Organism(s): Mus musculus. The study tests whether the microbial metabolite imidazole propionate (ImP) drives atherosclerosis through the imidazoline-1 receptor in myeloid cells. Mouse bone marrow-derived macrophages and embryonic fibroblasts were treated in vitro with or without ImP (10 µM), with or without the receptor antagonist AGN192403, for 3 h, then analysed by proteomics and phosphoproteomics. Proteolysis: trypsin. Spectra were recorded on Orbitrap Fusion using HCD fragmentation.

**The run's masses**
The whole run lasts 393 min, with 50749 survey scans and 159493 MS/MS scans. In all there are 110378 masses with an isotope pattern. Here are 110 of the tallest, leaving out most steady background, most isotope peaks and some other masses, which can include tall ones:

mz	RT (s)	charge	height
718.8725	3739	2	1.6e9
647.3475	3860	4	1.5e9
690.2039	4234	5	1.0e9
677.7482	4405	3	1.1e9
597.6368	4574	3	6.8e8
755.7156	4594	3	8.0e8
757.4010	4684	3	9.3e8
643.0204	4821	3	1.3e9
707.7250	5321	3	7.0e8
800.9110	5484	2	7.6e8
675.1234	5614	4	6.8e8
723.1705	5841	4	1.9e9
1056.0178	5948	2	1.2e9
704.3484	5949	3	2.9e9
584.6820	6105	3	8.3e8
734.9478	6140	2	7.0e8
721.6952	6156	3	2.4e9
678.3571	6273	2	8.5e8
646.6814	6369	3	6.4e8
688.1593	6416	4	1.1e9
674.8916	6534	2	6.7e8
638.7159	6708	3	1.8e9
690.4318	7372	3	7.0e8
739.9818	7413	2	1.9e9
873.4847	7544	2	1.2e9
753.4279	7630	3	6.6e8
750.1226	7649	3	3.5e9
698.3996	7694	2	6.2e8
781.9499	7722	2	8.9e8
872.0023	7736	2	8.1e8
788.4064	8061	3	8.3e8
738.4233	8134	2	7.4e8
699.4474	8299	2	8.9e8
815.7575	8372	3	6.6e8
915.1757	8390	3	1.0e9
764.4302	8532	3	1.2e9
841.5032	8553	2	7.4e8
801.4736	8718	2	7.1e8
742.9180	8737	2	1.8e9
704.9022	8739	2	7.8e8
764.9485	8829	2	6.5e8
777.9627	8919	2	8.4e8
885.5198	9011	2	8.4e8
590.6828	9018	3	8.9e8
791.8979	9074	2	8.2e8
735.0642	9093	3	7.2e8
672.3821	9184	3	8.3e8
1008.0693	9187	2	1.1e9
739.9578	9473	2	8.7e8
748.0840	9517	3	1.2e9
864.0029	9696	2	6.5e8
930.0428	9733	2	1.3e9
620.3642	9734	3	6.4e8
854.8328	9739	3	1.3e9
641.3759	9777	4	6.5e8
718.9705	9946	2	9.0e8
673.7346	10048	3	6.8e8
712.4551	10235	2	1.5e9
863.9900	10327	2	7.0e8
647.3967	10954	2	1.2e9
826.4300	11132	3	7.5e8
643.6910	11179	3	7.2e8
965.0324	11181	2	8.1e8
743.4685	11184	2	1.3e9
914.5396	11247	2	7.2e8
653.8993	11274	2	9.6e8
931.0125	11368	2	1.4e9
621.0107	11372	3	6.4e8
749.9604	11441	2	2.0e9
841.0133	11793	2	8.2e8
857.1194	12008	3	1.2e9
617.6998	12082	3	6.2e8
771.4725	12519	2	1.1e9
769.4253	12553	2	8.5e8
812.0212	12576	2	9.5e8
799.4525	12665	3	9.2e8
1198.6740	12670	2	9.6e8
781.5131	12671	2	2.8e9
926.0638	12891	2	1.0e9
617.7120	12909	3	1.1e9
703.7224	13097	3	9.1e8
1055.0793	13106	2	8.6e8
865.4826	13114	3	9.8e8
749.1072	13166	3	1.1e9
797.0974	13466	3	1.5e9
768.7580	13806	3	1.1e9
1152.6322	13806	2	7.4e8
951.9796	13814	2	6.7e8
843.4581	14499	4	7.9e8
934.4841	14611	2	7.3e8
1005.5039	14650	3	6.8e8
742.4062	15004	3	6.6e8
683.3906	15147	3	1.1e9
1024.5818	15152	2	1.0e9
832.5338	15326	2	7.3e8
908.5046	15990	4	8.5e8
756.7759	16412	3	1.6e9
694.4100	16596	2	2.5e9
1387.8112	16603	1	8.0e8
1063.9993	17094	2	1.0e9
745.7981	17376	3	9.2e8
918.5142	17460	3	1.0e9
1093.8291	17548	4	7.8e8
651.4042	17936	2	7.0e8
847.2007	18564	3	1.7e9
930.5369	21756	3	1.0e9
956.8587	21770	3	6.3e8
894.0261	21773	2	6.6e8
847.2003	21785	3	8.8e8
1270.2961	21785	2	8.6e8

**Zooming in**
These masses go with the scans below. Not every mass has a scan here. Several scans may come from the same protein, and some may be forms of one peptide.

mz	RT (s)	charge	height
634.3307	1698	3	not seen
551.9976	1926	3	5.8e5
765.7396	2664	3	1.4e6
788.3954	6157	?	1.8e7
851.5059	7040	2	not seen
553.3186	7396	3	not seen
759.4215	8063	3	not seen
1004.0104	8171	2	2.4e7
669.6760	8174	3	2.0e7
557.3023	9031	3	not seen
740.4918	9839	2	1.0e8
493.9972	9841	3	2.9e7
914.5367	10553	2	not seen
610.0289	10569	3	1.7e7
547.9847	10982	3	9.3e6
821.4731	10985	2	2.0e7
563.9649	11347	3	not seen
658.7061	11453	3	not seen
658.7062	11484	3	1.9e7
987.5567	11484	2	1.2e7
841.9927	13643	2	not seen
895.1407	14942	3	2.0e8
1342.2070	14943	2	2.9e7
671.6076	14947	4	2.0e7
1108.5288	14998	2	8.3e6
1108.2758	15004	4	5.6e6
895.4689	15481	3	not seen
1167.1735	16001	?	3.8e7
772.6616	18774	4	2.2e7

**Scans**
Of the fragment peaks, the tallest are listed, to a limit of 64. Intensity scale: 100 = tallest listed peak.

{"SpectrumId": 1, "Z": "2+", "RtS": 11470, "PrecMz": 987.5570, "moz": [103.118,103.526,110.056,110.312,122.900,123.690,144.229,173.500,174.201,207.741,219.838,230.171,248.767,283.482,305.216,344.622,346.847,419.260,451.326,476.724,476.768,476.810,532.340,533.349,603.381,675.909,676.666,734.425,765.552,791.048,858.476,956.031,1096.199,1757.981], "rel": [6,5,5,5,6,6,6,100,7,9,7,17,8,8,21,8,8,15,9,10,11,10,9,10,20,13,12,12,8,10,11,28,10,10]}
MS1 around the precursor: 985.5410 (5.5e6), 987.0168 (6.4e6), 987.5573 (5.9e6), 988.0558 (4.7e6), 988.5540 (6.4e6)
Candidates:
1) [TMTpro]-NLAMGVNLTSMSK[TMTpro]: 90%
Source protein: Proliferating cell nuclear antigen (Pcna, P17918)
Assignments:
tag ion 305.22
b3 603.38
b1 419.26
b4 734.43
y1 451.33
b2 532.34

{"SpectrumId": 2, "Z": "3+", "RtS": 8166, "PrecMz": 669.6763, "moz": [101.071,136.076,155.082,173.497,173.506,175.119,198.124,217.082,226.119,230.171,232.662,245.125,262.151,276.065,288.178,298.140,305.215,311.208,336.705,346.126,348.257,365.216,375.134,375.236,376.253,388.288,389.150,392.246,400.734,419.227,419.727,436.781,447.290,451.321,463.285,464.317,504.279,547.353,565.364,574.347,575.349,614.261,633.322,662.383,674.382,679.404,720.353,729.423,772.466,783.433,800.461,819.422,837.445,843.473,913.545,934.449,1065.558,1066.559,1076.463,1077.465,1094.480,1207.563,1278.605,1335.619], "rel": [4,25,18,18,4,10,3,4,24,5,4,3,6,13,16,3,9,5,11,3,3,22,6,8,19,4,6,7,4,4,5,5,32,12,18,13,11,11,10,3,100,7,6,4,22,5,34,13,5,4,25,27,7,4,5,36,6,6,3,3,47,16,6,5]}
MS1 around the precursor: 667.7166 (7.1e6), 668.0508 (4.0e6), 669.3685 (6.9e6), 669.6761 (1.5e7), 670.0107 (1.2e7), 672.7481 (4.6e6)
Candidates:
1) [TMTpro]-AAQPGALC[Carbamidomethyl]DVSEELSR: 99%
Source protein: Alpha-taxilin (Txlna, Q6PAM1)
Assignments:
b3 575.35
y9 1094.48
y8 934.45
y6 720.35
b2 447.29
y7 819.42
b6 800.46
int. QP 226.12
b1 376.25
int. PG 155.08
y10 1207.56
b5 729.42
int. C[Carbamidomethyl]D 276.07
y4 504.28
a3 547.35
y1 175.12
tag ion 305.22
y3 375.24
int. PGALC[Carbamidomethyl]D 614.26
int. LC[Carbamidomethyl]D 389.15
y5 633.32
int. C[Carbamidomethyl]DV 375.13
y2 262.15
y11 1278.61
b7 913.55
y12 1335.62
a6 772.47
imm Q 101.07
int. SE 217.08
b6-NH3 783.43
y9-H2O M+1 1077.47
int. QP-CO 198.12
a1 348.26
int. SEE 346.13
y2-NH3 245.13
y9-H2O 1076.46

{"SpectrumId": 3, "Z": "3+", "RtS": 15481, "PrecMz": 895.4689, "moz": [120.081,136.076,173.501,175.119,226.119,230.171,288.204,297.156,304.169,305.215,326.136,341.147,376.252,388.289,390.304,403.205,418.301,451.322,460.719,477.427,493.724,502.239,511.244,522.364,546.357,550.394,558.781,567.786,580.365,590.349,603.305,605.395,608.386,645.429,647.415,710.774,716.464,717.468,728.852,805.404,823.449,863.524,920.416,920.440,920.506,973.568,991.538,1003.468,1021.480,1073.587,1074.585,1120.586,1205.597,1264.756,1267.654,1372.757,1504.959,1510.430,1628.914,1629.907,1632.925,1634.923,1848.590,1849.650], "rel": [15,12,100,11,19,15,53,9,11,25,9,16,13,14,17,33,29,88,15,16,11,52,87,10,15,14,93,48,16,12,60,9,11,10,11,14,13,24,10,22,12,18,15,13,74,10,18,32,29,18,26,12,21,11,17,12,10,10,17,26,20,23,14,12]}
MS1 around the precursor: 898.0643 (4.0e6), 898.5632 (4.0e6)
Candidates:
1) [TMTpro]-AEDNADTLALVFEAPNQ[Deamidated]EK[TMTpro]: 50%
2) [TMTpro]-AEDNADTLALVFEAPN[Deamidated]QEK[TMTpro]: 45%
The site of the modification is ambiguous.
Source protein: Proliferating cell nuclear antigen (Pcna, P17918)
Assignments for the leading candidate:
y1 451.32
y5 920.51
b7-H2O 1003.47
b7 1021.48
tag ion 305.22
b5 805.40
b9 1205.60
y6 991.54
y8 1267.65
int. PNQ[Deamidated] 341.15
y2 580.37
imm F 120.08
b1 376.25
b6 920.44
y7 1120.59
y4 823.45

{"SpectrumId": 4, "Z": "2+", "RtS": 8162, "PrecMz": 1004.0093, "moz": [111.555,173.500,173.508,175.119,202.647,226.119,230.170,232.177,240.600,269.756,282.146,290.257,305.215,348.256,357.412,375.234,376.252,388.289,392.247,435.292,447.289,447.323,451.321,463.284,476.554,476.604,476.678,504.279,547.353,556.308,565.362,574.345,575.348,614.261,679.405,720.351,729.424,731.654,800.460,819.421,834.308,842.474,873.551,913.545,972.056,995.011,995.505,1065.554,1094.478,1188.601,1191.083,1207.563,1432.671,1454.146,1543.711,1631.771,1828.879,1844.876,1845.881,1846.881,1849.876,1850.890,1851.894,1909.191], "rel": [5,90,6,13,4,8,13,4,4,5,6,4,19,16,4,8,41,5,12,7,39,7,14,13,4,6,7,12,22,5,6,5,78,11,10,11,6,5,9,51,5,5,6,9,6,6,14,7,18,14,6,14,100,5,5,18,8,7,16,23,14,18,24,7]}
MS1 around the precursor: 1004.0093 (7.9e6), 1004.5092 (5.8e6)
Same neutral mass as scan 2, in a different charge state and at about the same time. The peaks in common include scan 2's b7, y1, y3, y4, y6, y7, y9 and y10.
Candidates:
1) [TMTpro]-AAQPGALC[Carbamidomethyl]DVSEELSR: 99%
Source protein: Alpha-taxilin (Txlna, Q6PAM1)
Assignments:
y13 1432.67
b3 575.35
y7 819.42
b1 376.25
b2 447.29
a3 547.35
tag ion 305.22
y15 1631.77
y9 1094.48
a1 348.26
y10 1207.56
b9 1188.60
precursor-NH3²⁺ 995.51
y1 175.12
y4 504.28
y6 720.35
int. PGALC[Carbamidomethyl]D 614.26
b6 800.46
b7 913.55
int. QP 226.12
y3 375.23
precursor-H2O²⁺ 995.01
b5 729.42
y14-NH3 1543.71

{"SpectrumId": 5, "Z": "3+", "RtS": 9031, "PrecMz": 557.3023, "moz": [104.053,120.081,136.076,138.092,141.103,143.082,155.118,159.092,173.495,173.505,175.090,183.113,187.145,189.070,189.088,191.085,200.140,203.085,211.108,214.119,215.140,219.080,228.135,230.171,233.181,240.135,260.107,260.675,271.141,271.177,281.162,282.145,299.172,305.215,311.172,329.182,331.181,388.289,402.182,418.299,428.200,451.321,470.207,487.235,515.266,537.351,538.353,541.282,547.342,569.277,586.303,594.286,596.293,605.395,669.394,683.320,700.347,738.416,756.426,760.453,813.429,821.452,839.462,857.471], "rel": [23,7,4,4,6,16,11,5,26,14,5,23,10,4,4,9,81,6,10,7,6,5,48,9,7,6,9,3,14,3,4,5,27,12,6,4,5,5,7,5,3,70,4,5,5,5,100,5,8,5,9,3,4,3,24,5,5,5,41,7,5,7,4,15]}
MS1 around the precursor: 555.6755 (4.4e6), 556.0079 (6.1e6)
Candidates:
1) NLAMGVNLTSMSK[TMTpro]: 99%
Source protein: Proliferating cell nuclear antigen (Pcna, P17918)
Assignments:
y2 538.35
a2 200.14
y1 451.32
b2 228.14
y4 756.43
b3 299.17
y3 669.39
imm M 104.05
y5 857.47
int. GVN 271.14
tag ion 305.22
int. LT-CO 187.15
b2-NH3 211.11
int. SM-CO 191.09
b6 586.30
int. AMG 260.11
int. VN 214.12
int. MGVN 402.18
int. NLT-H2O 311.17
int. LT 215.14
int. AM 203.09
y4-H2O 738.42
b6-NH3 569.28
b8 813.43
b3-NH3 282.15
b5 487.24
b7-NH3 683.32
int. AM-CO 175.09
b7 700.35
int. SM 219.08
int. MG 189.07
b5-NH3 470.21
int. NLT 329.18
y5-H2O 839.46
int. TS 189.09
b3-H2O 281.16
y2-H2O²⁺ 260.68
a3 271.18

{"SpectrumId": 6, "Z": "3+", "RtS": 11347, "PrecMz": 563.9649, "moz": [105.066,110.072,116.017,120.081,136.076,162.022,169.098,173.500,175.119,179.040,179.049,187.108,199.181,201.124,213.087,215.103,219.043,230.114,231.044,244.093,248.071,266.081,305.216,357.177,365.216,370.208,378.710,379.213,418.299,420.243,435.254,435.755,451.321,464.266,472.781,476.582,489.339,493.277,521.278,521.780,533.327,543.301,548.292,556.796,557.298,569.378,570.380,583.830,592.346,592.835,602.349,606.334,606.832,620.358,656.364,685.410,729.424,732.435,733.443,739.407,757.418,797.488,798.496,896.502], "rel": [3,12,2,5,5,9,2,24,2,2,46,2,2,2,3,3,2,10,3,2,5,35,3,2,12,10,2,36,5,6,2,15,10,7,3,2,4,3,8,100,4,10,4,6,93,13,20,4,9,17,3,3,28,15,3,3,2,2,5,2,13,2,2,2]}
Candidates:
1) [TMTpro]-DLSHIGDAVVISC[Carbamidomethyl]: 99%
Source protein: Proliferating cell nuclear antigen (Pcna, P17918)
Assignments:
b7²⁺ 521.78
b8²⁺ 557.30
y1 179.05
b4²⁺ 379.21
y2 266.08
b9²⁺ 606.83
b5²⁺ 435.76
b3 620.36
b4 757.42
imm H 110.07
b4-H2O²⁺ 370.21
b6²⁺ 464.27
b1 420.24
y2-H2O 248.07
b8-H2O²⁺ 548.29
b2 533.33
tag ion 305.22
b3-H2O 602.35
b10²⁺ 656.36
int. GDA 244.09
b4-H2O 739.41
int. LS 201.12
a4 729.42
int. IGDA 357.18

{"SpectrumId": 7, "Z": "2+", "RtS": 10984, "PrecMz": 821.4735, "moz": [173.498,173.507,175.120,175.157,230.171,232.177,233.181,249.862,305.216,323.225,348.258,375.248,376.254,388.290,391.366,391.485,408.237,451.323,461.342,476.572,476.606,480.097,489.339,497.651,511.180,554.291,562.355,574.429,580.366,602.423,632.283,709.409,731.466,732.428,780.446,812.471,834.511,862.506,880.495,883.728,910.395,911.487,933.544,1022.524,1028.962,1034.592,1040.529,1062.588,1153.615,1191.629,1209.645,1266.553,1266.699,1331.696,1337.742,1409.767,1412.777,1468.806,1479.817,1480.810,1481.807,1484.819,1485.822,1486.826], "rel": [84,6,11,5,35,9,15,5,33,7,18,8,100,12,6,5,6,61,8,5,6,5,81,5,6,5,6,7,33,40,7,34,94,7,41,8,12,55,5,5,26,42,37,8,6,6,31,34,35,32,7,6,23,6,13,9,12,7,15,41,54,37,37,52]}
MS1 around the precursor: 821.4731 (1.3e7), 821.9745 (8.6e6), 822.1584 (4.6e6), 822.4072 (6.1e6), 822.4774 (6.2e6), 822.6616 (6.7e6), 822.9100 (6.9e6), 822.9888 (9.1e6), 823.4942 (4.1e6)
Candidates:
1) [TMTpro]-ALLEMAEEK[TMTpro]: 99%
Source protein: Alpha-taxilin (Txlna, Q6PAM1)
Assignments:
b1 376.25
b4 731.47
b2 489.34
y1 451.32
b5 862.51
y5 911.49
y4 780.45
b3 602.42
b6 933.54
y7 1153.62
y3 709.41
b7 1062.59
tag ion 305.22
y2 580.37
b8 1191.63
y6 1040.53
y8 1266.70
a1 348.26
a5 834.51
y6-H2O 1022.52
precursor-H2O²⁺ 812.47
a2 461.34
a3 574.43
y2-H2O 562.36
a7 1034.59

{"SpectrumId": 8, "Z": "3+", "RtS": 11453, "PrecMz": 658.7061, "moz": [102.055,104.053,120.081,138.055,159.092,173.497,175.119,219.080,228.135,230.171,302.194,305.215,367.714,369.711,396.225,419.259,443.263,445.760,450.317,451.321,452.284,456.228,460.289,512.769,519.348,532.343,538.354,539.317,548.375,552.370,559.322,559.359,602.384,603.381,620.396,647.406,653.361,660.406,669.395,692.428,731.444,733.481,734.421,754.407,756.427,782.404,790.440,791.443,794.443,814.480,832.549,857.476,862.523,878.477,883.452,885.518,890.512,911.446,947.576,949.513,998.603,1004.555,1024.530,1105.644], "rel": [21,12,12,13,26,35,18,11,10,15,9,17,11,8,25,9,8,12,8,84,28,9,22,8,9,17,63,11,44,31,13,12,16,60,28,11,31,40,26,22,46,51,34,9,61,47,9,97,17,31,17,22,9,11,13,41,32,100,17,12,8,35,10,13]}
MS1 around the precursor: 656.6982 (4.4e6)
The same neutral mass as scan 1, at another charge and at about the same time. Shared peaks include scan 1's b1, b2, b3, b4 and y1.
Candidates:
1) [TMTpro]-NLAMGVNLTSMSK[TMTpro]: 99%
Source protein: Proliferating cell nuclear antigen (Pcna, P17918)
Assignments:
b5 791.44
y1 451.32
y2 538.35
y4 756.43
b3 603.38
b7 1004.56
b4 734.42
b6 890.51
y3 669.40
y5 857.48
b2 532.34
tag ion 305.22
imm M 104.05
b1 419.26
y4-H2O²⁺ 369.71
Another precursor seems to contribute: [TMTpro]-FSNEEIAM[Oxidation]ATVTALR [z=3] - y1 175.12, y4 460.29, b2 539.32, y5 559.36, b3 653.36, y6 660.41, y7 731.44, b4 782.40, y8 878.48, b5 911.45, y9 949.51, b6 1024.53

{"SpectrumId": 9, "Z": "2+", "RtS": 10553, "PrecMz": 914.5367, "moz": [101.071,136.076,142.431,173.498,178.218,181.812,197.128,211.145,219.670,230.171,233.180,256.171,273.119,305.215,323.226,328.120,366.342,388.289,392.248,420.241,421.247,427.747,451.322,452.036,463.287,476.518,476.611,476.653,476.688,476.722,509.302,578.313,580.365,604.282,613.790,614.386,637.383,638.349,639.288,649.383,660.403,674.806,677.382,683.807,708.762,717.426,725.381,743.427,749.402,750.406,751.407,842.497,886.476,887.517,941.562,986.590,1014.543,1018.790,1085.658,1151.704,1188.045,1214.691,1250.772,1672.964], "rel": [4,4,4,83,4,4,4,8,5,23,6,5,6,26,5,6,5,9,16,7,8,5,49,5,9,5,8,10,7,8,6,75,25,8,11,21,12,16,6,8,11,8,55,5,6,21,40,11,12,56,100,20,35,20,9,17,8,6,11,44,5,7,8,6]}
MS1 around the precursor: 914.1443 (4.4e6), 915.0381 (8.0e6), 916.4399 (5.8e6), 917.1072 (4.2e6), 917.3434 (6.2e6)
Candidates:
1) [TMTpro]-SADVPLVVEYK[TMTpro]: 99%
Source protein: Proliferating cell nuclear antigen (Pcna, P17918)
Assignments:
b3 578.31
b4 677.38
y1 451.32
y7 1151.70
tag ion 305.22
y2 614.39
y4 842.50
b6 887.52
b7 986.59
b1 392.25
b8 1085.66
y3 743.43
y5 941.56
b2 463.29
y8 1250.77
a4 649.38
b9 1214.69
imm Y 136.08

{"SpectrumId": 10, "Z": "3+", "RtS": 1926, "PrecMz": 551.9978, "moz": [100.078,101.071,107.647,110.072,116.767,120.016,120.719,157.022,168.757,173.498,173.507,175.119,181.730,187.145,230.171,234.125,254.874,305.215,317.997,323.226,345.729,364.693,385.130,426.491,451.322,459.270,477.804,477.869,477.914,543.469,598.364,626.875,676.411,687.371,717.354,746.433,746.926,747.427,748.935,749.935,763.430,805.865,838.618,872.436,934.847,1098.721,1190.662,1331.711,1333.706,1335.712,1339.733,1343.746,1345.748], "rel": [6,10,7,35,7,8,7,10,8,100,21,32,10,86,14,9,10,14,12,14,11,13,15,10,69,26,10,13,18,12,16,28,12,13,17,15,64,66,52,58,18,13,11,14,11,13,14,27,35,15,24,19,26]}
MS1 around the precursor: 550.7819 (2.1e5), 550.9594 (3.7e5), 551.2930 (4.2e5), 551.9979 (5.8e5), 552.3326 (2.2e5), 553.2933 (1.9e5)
Candidates:
1) [TMTpro]-SLK[TMTpro]EEGVQR: 70%
Source protein: Alpha-taxilin (Txlna, Q6PAM1), if the peptide is right
Assignments:
y1 175.12
b6²⁺ 626.88
y4 459.27
y6 717.35
b5²⁺ 598.36
tag ion 305.22
b7²⁺ 676.41
imm Q 101.07

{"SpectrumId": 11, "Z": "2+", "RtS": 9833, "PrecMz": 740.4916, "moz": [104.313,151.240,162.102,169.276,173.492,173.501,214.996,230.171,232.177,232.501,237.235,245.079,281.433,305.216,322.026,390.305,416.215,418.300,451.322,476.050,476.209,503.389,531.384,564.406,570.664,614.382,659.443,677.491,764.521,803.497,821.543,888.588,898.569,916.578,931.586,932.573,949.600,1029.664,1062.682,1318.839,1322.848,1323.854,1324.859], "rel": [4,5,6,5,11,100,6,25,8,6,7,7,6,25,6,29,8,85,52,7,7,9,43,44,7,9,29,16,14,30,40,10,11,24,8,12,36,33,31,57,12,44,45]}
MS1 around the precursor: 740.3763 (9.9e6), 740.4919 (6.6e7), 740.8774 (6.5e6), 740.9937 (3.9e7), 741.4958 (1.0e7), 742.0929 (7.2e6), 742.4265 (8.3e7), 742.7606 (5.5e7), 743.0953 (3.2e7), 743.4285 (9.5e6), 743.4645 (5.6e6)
Candidates:
1) [TMTpro]-LIQGSILK[TMTpro]: 99%
Source protein: Proliferating cell nuclear antigen (Pcna, P17918)
Assignments:
b1 418.30
y1 451.32
y2 564.41
b2 531.38
y5 821.54
y6 949.60
b7 1029.66
y7 1062.68
b5 803.50
b3 659.44
a1 390.31
tag ion 305.22
b6 916.58
y3 677.49
y4 764.52
y6-NH3 932.57
b6-H2O 898.57
a6 888.59
a2 503.39
y6-H2O 931.59

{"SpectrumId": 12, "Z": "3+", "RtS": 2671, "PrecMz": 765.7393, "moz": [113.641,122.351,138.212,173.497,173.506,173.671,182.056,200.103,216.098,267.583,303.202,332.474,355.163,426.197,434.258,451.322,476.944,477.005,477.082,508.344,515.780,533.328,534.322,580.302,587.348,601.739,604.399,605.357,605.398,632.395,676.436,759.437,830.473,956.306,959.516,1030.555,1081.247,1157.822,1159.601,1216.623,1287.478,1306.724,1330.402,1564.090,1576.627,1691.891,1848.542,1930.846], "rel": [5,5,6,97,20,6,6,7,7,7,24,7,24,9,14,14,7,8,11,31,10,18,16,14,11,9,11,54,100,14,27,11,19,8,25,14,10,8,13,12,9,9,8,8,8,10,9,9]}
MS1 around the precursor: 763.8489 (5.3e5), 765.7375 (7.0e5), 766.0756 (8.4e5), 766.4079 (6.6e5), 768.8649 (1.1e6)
Candidates:
1) [TMTpro]-QTAPGAEAEGSTSQAPGK[TMTpro]: 99%
Source protein: Alpha-taxilin (Txlna, Q6PAM1)
Assignments:
y3 605.40
b3 605.36
y2 508.34
y4 676.44
b7 959.52
int. PGAE 355.16
y3²⁺ 303.20
b6 830.47
b2 534.32
y1 451.32
b8 1030.56
b9 1159.60
b10 1216.62
b3-H2O 587.35
b5 759.44
int. PGAEA 426.20
int. QA 200.10
int. SQ 216.10

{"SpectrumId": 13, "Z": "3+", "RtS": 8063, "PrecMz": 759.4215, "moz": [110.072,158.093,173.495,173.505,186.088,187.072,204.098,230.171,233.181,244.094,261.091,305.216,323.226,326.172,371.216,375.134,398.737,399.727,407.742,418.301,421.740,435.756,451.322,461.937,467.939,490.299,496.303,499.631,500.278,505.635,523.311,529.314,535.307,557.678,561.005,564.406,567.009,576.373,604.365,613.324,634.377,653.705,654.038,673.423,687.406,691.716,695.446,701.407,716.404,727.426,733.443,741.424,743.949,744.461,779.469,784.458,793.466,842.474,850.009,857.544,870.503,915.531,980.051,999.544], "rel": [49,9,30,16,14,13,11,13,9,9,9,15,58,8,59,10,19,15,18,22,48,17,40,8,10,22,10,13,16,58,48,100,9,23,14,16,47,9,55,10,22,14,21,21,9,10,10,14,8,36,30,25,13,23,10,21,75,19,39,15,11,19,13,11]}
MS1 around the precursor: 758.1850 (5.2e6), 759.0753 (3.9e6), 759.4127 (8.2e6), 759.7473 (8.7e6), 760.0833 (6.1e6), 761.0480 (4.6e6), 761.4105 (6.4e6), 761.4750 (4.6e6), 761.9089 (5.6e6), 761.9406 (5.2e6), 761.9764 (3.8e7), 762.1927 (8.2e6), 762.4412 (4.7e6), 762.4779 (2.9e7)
Candidates:
1) [TMTpro]-TEVVHEPEVEQMLK[TMTpro]: 99%
Source protein: Stonin-1 (Ston1, Q8CDJ8)
Assignments:
imm H 110.07
y1 451.32
b4 733.44
b3 634.38
b5²⁺ 435.76
b6²⁺ 500.28
y2 564.41
tag ion 305.22
b5 870.50
b6 999.54
b8²⁺ 613.32
y3 695.45
b2 535.31

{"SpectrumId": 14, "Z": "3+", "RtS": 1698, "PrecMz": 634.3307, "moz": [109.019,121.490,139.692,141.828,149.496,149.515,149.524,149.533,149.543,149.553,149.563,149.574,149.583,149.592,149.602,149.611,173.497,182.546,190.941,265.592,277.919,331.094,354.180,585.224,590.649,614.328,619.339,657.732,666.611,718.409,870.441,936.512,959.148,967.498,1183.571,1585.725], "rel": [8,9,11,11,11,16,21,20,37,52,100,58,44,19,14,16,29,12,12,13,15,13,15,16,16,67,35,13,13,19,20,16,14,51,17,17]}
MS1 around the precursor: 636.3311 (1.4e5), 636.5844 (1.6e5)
Candidates:
1) [TMTpro]-EQGVESPGAQPASSPR: 90%
Source protein: Alpha-taxilin (Txlna, Q6PAM1)
Assignments:
y6 614.33
y10 967.50
b3 619.34
y9 870.44
b4 718.41
y12 1183.57
int. PGAQ 354.18

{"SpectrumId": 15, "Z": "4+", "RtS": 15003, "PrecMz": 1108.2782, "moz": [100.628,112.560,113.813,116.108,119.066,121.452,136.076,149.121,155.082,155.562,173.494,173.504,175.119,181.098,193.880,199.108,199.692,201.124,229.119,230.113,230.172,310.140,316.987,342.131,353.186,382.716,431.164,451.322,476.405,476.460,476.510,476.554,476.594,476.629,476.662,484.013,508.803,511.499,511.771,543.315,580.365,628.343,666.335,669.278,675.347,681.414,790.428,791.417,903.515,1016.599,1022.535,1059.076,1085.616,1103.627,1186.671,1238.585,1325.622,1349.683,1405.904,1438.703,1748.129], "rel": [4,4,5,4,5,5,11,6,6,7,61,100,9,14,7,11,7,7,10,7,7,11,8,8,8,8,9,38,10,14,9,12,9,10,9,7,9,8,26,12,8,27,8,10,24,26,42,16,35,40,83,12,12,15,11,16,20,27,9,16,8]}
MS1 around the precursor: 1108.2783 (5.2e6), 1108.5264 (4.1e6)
Candidates:
1) [TMTpro]-QLEDILSTYC[Carbamidomethyl]VDNNQGGPAEEGAQGEPTEPEDTEK[TMTpro] as its M+1 isotope: 80%
Source protein: Alpha-taxilin (Txlna, Q6PAM1), if the peptide is right
Assignments:
y6 1022.54
b4 790.43
b6 1016.60
y1 451.32
b5 903.52
y9 1349.68
y6²⁺ 511.77
y3 681.41
y9²⁺ 675.35
b7 1103.63
int. PT-H2O 181.10
b7-H2O 1085.62
b8-H2O 1186.67
int. PT 199.11
imm Y 136.08
int. DI 229.12
int. PTEPED 669.28
y9-H2O²⁺ 666.34
y2 580.37
int. PED 342.13
int. LS 201.12
int. GP 155.08

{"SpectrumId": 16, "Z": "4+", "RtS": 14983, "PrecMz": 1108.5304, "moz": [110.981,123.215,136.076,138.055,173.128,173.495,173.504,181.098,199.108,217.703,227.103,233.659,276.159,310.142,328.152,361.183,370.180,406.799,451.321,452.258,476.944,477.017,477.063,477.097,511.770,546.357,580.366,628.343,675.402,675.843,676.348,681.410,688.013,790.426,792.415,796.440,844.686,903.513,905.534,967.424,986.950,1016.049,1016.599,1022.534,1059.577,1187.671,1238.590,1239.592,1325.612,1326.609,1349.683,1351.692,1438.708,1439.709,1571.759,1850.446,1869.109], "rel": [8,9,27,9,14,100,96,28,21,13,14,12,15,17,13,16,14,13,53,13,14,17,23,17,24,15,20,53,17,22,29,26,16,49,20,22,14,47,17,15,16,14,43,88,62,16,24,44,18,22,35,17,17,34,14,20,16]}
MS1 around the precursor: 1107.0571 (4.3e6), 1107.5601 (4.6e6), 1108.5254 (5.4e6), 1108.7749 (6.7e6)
Candidates:
1) [TMTpro]-QLEDILSTYC[Carbamidomethyl]VDNNQGGPAEEGAQGEPTEPEDTEK[TMTpro] as its M+2 isotope: 80%
Source protein: Alpha-taxilin (Txlna, Q6PAM1), if the peptide is right
Assignments:
y6 1022.53
y1 451.32
b4 790.43
b5 903.51
b6 1016.60
y9 1349.68
imm Y 136.08
y3 681.41
y6²⁺ 511.77
y4 796.44
y2 580.37
int. EPT-H2O 310.14
b3 675.40
b2 546.36
int. EPT 328.15

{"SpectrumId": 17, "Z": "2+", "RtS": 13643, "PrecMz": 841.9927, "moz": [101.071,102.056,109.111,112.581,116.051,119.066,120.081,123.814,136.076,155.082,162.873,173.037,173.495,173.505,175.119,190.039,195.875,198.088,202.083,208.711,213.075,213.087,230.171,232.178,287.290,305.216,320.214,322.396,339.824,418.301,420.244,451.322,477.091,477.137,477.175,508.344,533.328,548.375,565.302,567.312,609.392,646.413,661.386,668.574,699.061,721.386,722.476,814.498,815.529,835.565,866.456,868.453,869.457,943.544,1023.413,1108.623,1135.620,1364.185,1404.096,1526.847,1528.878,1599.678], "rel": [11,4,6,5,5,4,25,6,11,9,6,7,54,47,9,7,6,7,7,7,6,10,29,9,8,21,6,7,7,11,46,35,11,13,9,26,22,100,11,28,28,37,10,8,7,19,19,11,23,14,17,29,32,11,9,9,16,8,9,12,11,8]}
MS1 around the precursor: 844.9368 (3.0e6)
Candidates:
1) [TMTpro]-DFPGFPGIPK[TMTpro]: 99%
Source protein: Stonin-1 (Ston1, Q8CDJ8)
Assignments:
y2 548.38
b1 420.24
y1 451.32
b5 M+1 869.46
b5 868.45
b2 567.31
imm F 120.08
y5 815.53
tag ion 305.22
b4 721.39
b8 1135.62
Another precursor seems to contribute: [TMTpro]-IDLPAENSNSETIIITGK[TMTpro] [z=3] - y2 508.34, b2 533.33, y3 609.39, b3 646.41, y4 722.48, b5 814.50, y5 835.57, b6 943.54

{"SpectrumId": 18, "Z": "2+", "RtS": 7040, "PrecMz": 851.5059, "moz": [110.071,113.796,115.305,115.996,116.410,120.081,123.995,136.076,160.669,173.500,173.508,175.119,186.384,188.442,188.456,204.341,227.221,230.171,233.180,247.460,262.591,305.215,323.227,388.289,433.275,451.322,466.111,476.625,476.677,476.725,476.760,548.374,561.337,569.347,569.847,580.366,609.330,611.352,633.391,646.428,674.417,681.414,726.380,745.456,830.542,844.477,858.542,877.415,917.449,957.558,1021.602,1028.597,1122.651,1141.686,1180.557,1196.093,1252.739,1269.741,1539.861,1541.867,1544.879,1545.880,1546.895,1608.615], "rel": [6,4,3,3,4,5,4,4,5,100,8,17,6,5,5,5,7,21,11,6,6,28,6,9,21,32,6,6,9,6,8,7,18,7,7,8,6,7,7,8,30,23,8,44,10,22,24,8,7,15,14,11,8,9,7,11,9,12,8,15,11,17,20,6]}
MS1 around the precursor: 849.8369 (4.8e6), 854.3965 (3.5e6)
Candidates:
1) [TMTpro]-QQLALYTEK[TMTpro]: 99%
Source protein: Alpha-taxilin (Txlna, Q6PAM1)
Assignments:
b4 745.46
y1 451.32
b3 674.42
tag ion 305.22
b5 858.54
y3 681.41
y4 844.48
b1 433.28
b2 561.34
y5 957.56
b6 1021.60
y8 1269.74
y6 1028.60
a5 830.54
y7 1141.69
b7 1122.65
y2 580.37
a3 646.43
imm Y 136.08

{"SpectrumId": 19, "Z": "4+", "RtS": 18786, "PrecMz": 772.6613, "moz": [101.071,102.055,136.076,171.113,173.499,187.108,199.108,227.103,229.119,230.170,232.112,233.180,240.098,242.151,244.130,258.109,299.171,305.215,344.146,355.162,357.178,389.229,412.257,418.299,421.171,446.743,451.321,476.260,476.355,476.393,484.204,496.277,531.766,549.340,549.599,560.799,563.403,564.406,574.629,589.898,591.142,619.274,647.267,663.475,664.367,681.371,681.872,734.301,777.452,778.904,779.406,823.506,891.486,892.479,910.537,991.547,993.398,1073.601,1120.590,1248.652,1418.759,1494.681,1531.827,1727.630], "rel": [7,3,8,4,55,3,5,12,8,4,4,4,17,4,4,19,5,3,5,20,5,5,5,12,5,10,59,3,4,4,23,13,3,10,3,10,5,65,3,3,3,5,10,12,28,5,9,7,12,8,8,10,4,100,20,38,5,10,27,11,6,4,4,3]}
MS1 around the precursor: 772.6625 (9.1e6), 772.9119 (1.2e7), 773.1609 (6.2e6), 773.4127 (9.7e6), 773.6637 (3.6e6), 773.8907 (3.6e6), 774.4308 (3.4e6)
Candidates:
1) [TMTpro]-LMDLDVEQLGIPEQEYSC[Carbamidomethyl]VIK[TMTpro]: 99%
Source protein: Proliferating cell nuclear antigen (Pcna, P17918)
Assignments:
b5 892.48
y2 564.41
y1 451.32
b6 991.55
b3 664.37
b7 1120.59
int. PEQE 484.20
y5 910.54
int. PEQ 355.16
int. EQ 258.11
int. EQ-H2O 240.10
int. PE 227.10
b4 777.45
b1 418.30
y3 663.48
b8 1248.65
int. PEQEY 647.27
y6 1073.60
b2 549.34
y4 823.51
y10²⁺ M+1 779.41
int. DL 229.12
imm Y 136.08
y10²⁺ 778.90
imm Q 101.07
int. PEQEYS 734.30
b10 1418.76
int. VEQ 357.18
int. QEY 421.17
int. PE-CO 199.11
int. QLG 299.17
int. DLD 344.15
y4²⁺ 412.26
b11 1531.83
int. QL 242.15
int. LG 171.11
tag ion 305.22
imm E 102.06

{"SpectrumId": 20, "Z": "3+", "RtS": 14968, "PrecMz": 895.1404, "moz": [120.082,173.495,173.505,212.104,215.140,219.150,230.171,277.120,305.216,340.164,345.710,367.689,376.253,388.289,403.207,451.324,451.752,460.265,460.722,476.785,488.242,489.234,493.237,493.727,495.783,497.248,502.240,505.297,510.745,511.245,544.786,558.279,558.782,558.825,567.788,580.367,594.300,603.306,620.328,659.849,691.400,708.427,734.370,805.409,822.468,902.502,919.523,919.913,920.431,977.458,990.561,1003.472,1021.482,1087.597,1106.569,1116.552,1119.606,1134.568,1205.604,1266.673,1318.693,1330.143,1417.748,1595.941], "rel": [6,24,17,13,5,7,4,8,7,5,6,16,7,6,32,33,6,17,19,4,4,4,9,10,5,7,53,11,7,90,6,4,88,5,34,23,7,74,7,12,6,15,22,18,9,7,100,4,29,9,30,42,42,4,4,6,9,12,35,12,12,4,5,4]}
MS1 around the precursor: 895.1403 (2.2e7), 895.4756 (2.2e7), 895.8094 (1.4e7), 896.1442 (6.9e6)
Candidates:
1) [TMTpro]-AEDNADTLALVFEAPNQEK[TMTpro]: 99%
Source protein: Proliferating cell nuclear antigen (Pcna, P17918)
Assignments:
y5 919.52
b7 1021.48
b7-H2O 1003.47
b9 1205.60
y1 451.32
y6 990.56
b6 920.43
y2 580.37
b4 734.37
b5 805.41
y5²⁺ 460.27
y3 708.43
int. PN 212.10
b10 1318.69
y8 1266.67
b8 1134.57
b2 505.30
y7 1119.61
y4 822.47
int. FE 277.12
b3 620.33
b1 376.25
y5-NH3 902.50
tag ion 305.22
imm F 120.08
b8-H2O 1116.55
y3-NH3 691.40
y3-H2O²⁺ 345.71
y5-NH3²⁺ 451.75
b11 1417.75
int. PNQ 340.16
y6²⁺ 495.78
int. TL 215.14
a8 1106.57

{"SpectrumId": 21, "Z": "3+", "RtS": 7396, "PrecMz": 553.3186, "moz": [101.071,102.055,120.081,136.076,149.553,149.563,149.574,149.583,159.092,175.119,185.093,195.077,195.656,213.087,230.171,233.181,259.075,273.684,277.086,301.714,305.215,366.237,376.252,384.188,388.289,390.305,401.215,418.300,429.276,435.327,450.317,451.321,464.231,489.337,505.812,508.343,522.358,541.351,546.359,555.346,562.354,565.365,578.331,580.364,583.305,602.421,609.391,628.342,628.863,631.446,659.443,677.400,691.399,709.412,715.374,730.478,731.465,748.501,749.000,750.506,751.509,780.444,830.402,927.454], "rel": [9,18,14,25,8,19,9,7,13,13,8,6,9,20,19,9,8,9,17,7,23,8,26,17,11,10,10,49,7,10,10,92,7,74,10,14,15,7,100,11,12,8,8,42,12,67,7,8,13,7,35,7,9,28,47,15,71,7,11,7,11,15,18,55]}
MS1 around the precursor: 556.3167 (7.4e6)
Relative to scan 7, the neutral mass is about 16.00 Da heavier. Shared peaks include scan 7's b1, b2, b3, b4, y1, y2, y3 and y4.
Candidates:
1) [TMTpro]-ALLEM[Oxidation]AEEK[TMTpro]: 99%
Source protein: Alpha-taxilin (Txlna, Q6PAM1)
Assignments:
y1 451.32
b2 489.34
b4 731.47
b3 602.42
y2 580.36
y3 709.41
b1 376.25
tag ion 305.22
imm E 102.06
y4 780.44
y2-H2O 562.35
y3-H2O 691.40

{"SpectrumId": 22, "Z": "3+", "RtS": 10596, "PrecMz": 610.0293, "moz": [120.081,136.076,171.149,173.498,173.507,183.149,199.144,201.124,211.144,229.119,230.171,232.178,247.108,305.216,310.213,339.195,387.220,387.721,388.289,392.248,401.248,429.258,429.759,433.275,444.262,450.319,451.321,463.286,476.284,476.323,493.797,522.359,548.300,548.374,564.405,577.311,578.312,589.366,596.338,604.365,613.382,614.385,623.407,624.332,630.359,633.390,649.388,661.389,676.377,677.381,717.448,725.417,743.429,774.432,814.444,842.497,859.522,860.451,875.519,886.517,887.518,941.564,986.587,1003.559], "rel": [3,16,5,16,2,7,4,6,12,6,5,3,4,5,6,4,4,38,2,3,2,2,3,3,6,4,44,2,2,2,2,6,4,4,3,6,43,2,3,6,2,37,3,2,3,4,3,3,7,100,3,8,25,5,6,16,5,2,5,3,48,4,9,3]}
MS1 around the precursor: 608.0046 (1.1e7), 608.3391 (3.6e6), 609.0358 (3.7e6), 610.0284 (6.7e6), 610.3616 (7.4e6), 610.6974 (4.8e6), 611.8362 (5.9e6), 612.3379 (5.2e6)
Same neutral mass as scan 9, in a different charge state. The peaks in common include scan 9's b4, b6, b7, y1, y2, y3, y4 and y5.
Candidates:
1) [TMTpro]-SADVPLVVEYK[TMTpro]: 99%
Source protein: Proliferating cell nuclear antigen (Pcna, P17918)
Assignments:
b4 677.38
b6 887.52
y1 451.32
b3 578.31
y2 614.39
y3 743.43
imm Y 136.08
y4 842.50
int. PL 211.14
b7 986.59
y3-H2O 725.42
int. PL-CO 183.15
int. VE-CO 201.12
int. VE 229.12
int. VPL 310.21
tag ion 305.22
a6 859.52
int. VV-CO 171.15
b5 774.43
int. VV 199.14
y5 941.56
b1 392.25
a4 649.39
b2 463.29

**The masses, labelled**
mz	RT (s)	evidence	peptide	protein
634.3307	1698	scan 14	[TMTpro]-EQGVESPGAQPASSPR	Txlna
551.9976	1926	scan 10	[TMTpro]-SLK[TMTpro]EEGVQR (uncertain)	Txlna, if the peptide is right
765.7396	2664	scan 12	[TMTpro]-QTAPGAEAEGSTSQAPGK[TMTpro]	Txlna
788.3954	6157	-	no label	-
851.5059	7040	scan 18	[TMTpro]-QQLALYTEK[TMTpro]	Txlna
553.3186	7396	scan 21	[TMTpro]-ALLEM[Oxidation]AEEK[TMTpro]	Txlna
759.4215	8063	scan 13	[TMTpro]-TEVVHEPEVEQMLK[TMTpro]	Ston1
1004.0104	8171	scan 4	[TMTpro]-AAQPGALC[Carbamidomethyl]DVSEELSR	Txlna
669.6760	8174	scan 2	[TMTpro]-AAQPGALC[Carbamidomethyl]DVSEELSR	Txlna
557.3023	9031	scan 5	NLAMGVNLTSMSK[TMTpro]	Pcna
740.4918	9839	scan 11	[TMTpro]-LIQGSILK[TMTpro]	Pcna
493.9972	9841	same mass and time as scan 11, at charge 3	[TMTpro]-LIQGSILK[TMTpro]	Pcna
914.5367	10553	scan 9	[TMTpro]-SADVPLVVEYK[TMTpro]	Pcna
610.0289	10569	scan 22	[TMTpro]-SADVPLVVEYK[TMTpro]	Pcna
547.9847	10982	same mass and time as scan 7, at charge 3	[TMTpro]-ALLEMAEEK[TMTpro]	Txlna
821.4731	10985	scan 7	[TMTpro]-ALLEMAEEK[TMTpro]	Txlna
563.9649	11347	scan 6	[TMTpro]-DLSHIGDAVVISC[Carbamidomethyl]	Pcna
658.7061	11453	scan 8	[TMTpro]-NLAMGVNLTSMSK[TMTpro]	Pcna
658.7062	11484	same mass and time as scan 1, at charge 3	[TMTpro]-NLAMGVNLTSMSK[TMTpro]	Pcna
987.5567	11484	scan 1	[TMTpro]-NLAMGVNLTSMSK[TMTpro]	Pcna
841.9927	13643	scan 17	[TMTpro]-DFPGFPGIPK[TMTpro]	Ston1
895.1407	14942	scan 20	[TMTpro]-AEDNADTLALVFEAPNQEK[TMTpro]	Pcna
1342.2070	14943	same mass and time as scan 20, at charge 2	[TMTpro]-AEDNADTLALVFEAPNQEK[TMTpro]	Pcna
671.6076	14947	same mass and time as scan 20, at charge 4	[TMTpro]-AEDNADTLALVFEAPNQEK[TMTpro]	Pcna
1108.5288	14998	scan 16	[TMTpro]-QLEDILSTYC[Carbamidomethyl]VDNNQGGPAEEGAQGEPTEPEDTEK[TMTpro] as its M+2 isotope (uncertain)	Txlna, if the peptide is right
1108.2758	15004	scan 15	[TMTpro]-QLEDILSTYC[Carbamidomethyl]VDNNQGGPAEEGAQGEPTEPEDTEK[TMTpro] as its M+1 isotope (uncertain)	Txlna, if the peptide is right
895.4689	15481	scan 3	[TMTpro]-AEDNADTLALVFEAPNQ[Deamidated]EK[TMTpro] (site uncertain)	Pcna
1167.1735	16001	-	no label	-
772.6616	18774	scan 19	[TMTpro]-LMDLDVEQLGIPEQEYSC[Carbamidomethyl]VIK[TMTpro]	Pcna

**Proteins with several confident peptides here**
- Scans 1, 3, 5, 6, 8, 9, 11, 19, 20 and 22: 6 peptides of Proliferating cell nuclear antigen (Pcna, P17918). These scans cover residues 6-13, 65-77, 92-110, 118-138, 150-162 and 230-240 of its 261 residues.
- Scans 2, 4, 7, 12, 14, 18 and 21: 5 peptides of Alpha-taxilin (Txlna, Q6PAM1). These scans cover residues 36-53, 61-76, 385-393, 442-450 and 510-525 of its 554 residues. Scans 10, 15 and 16 may belong here too.
- Scans 13 and 17: 2 peptides of Stonin-1 (Ston1, Q8CDJ8). These scans cover residues 87-96 and 358-371 of its 730 residues.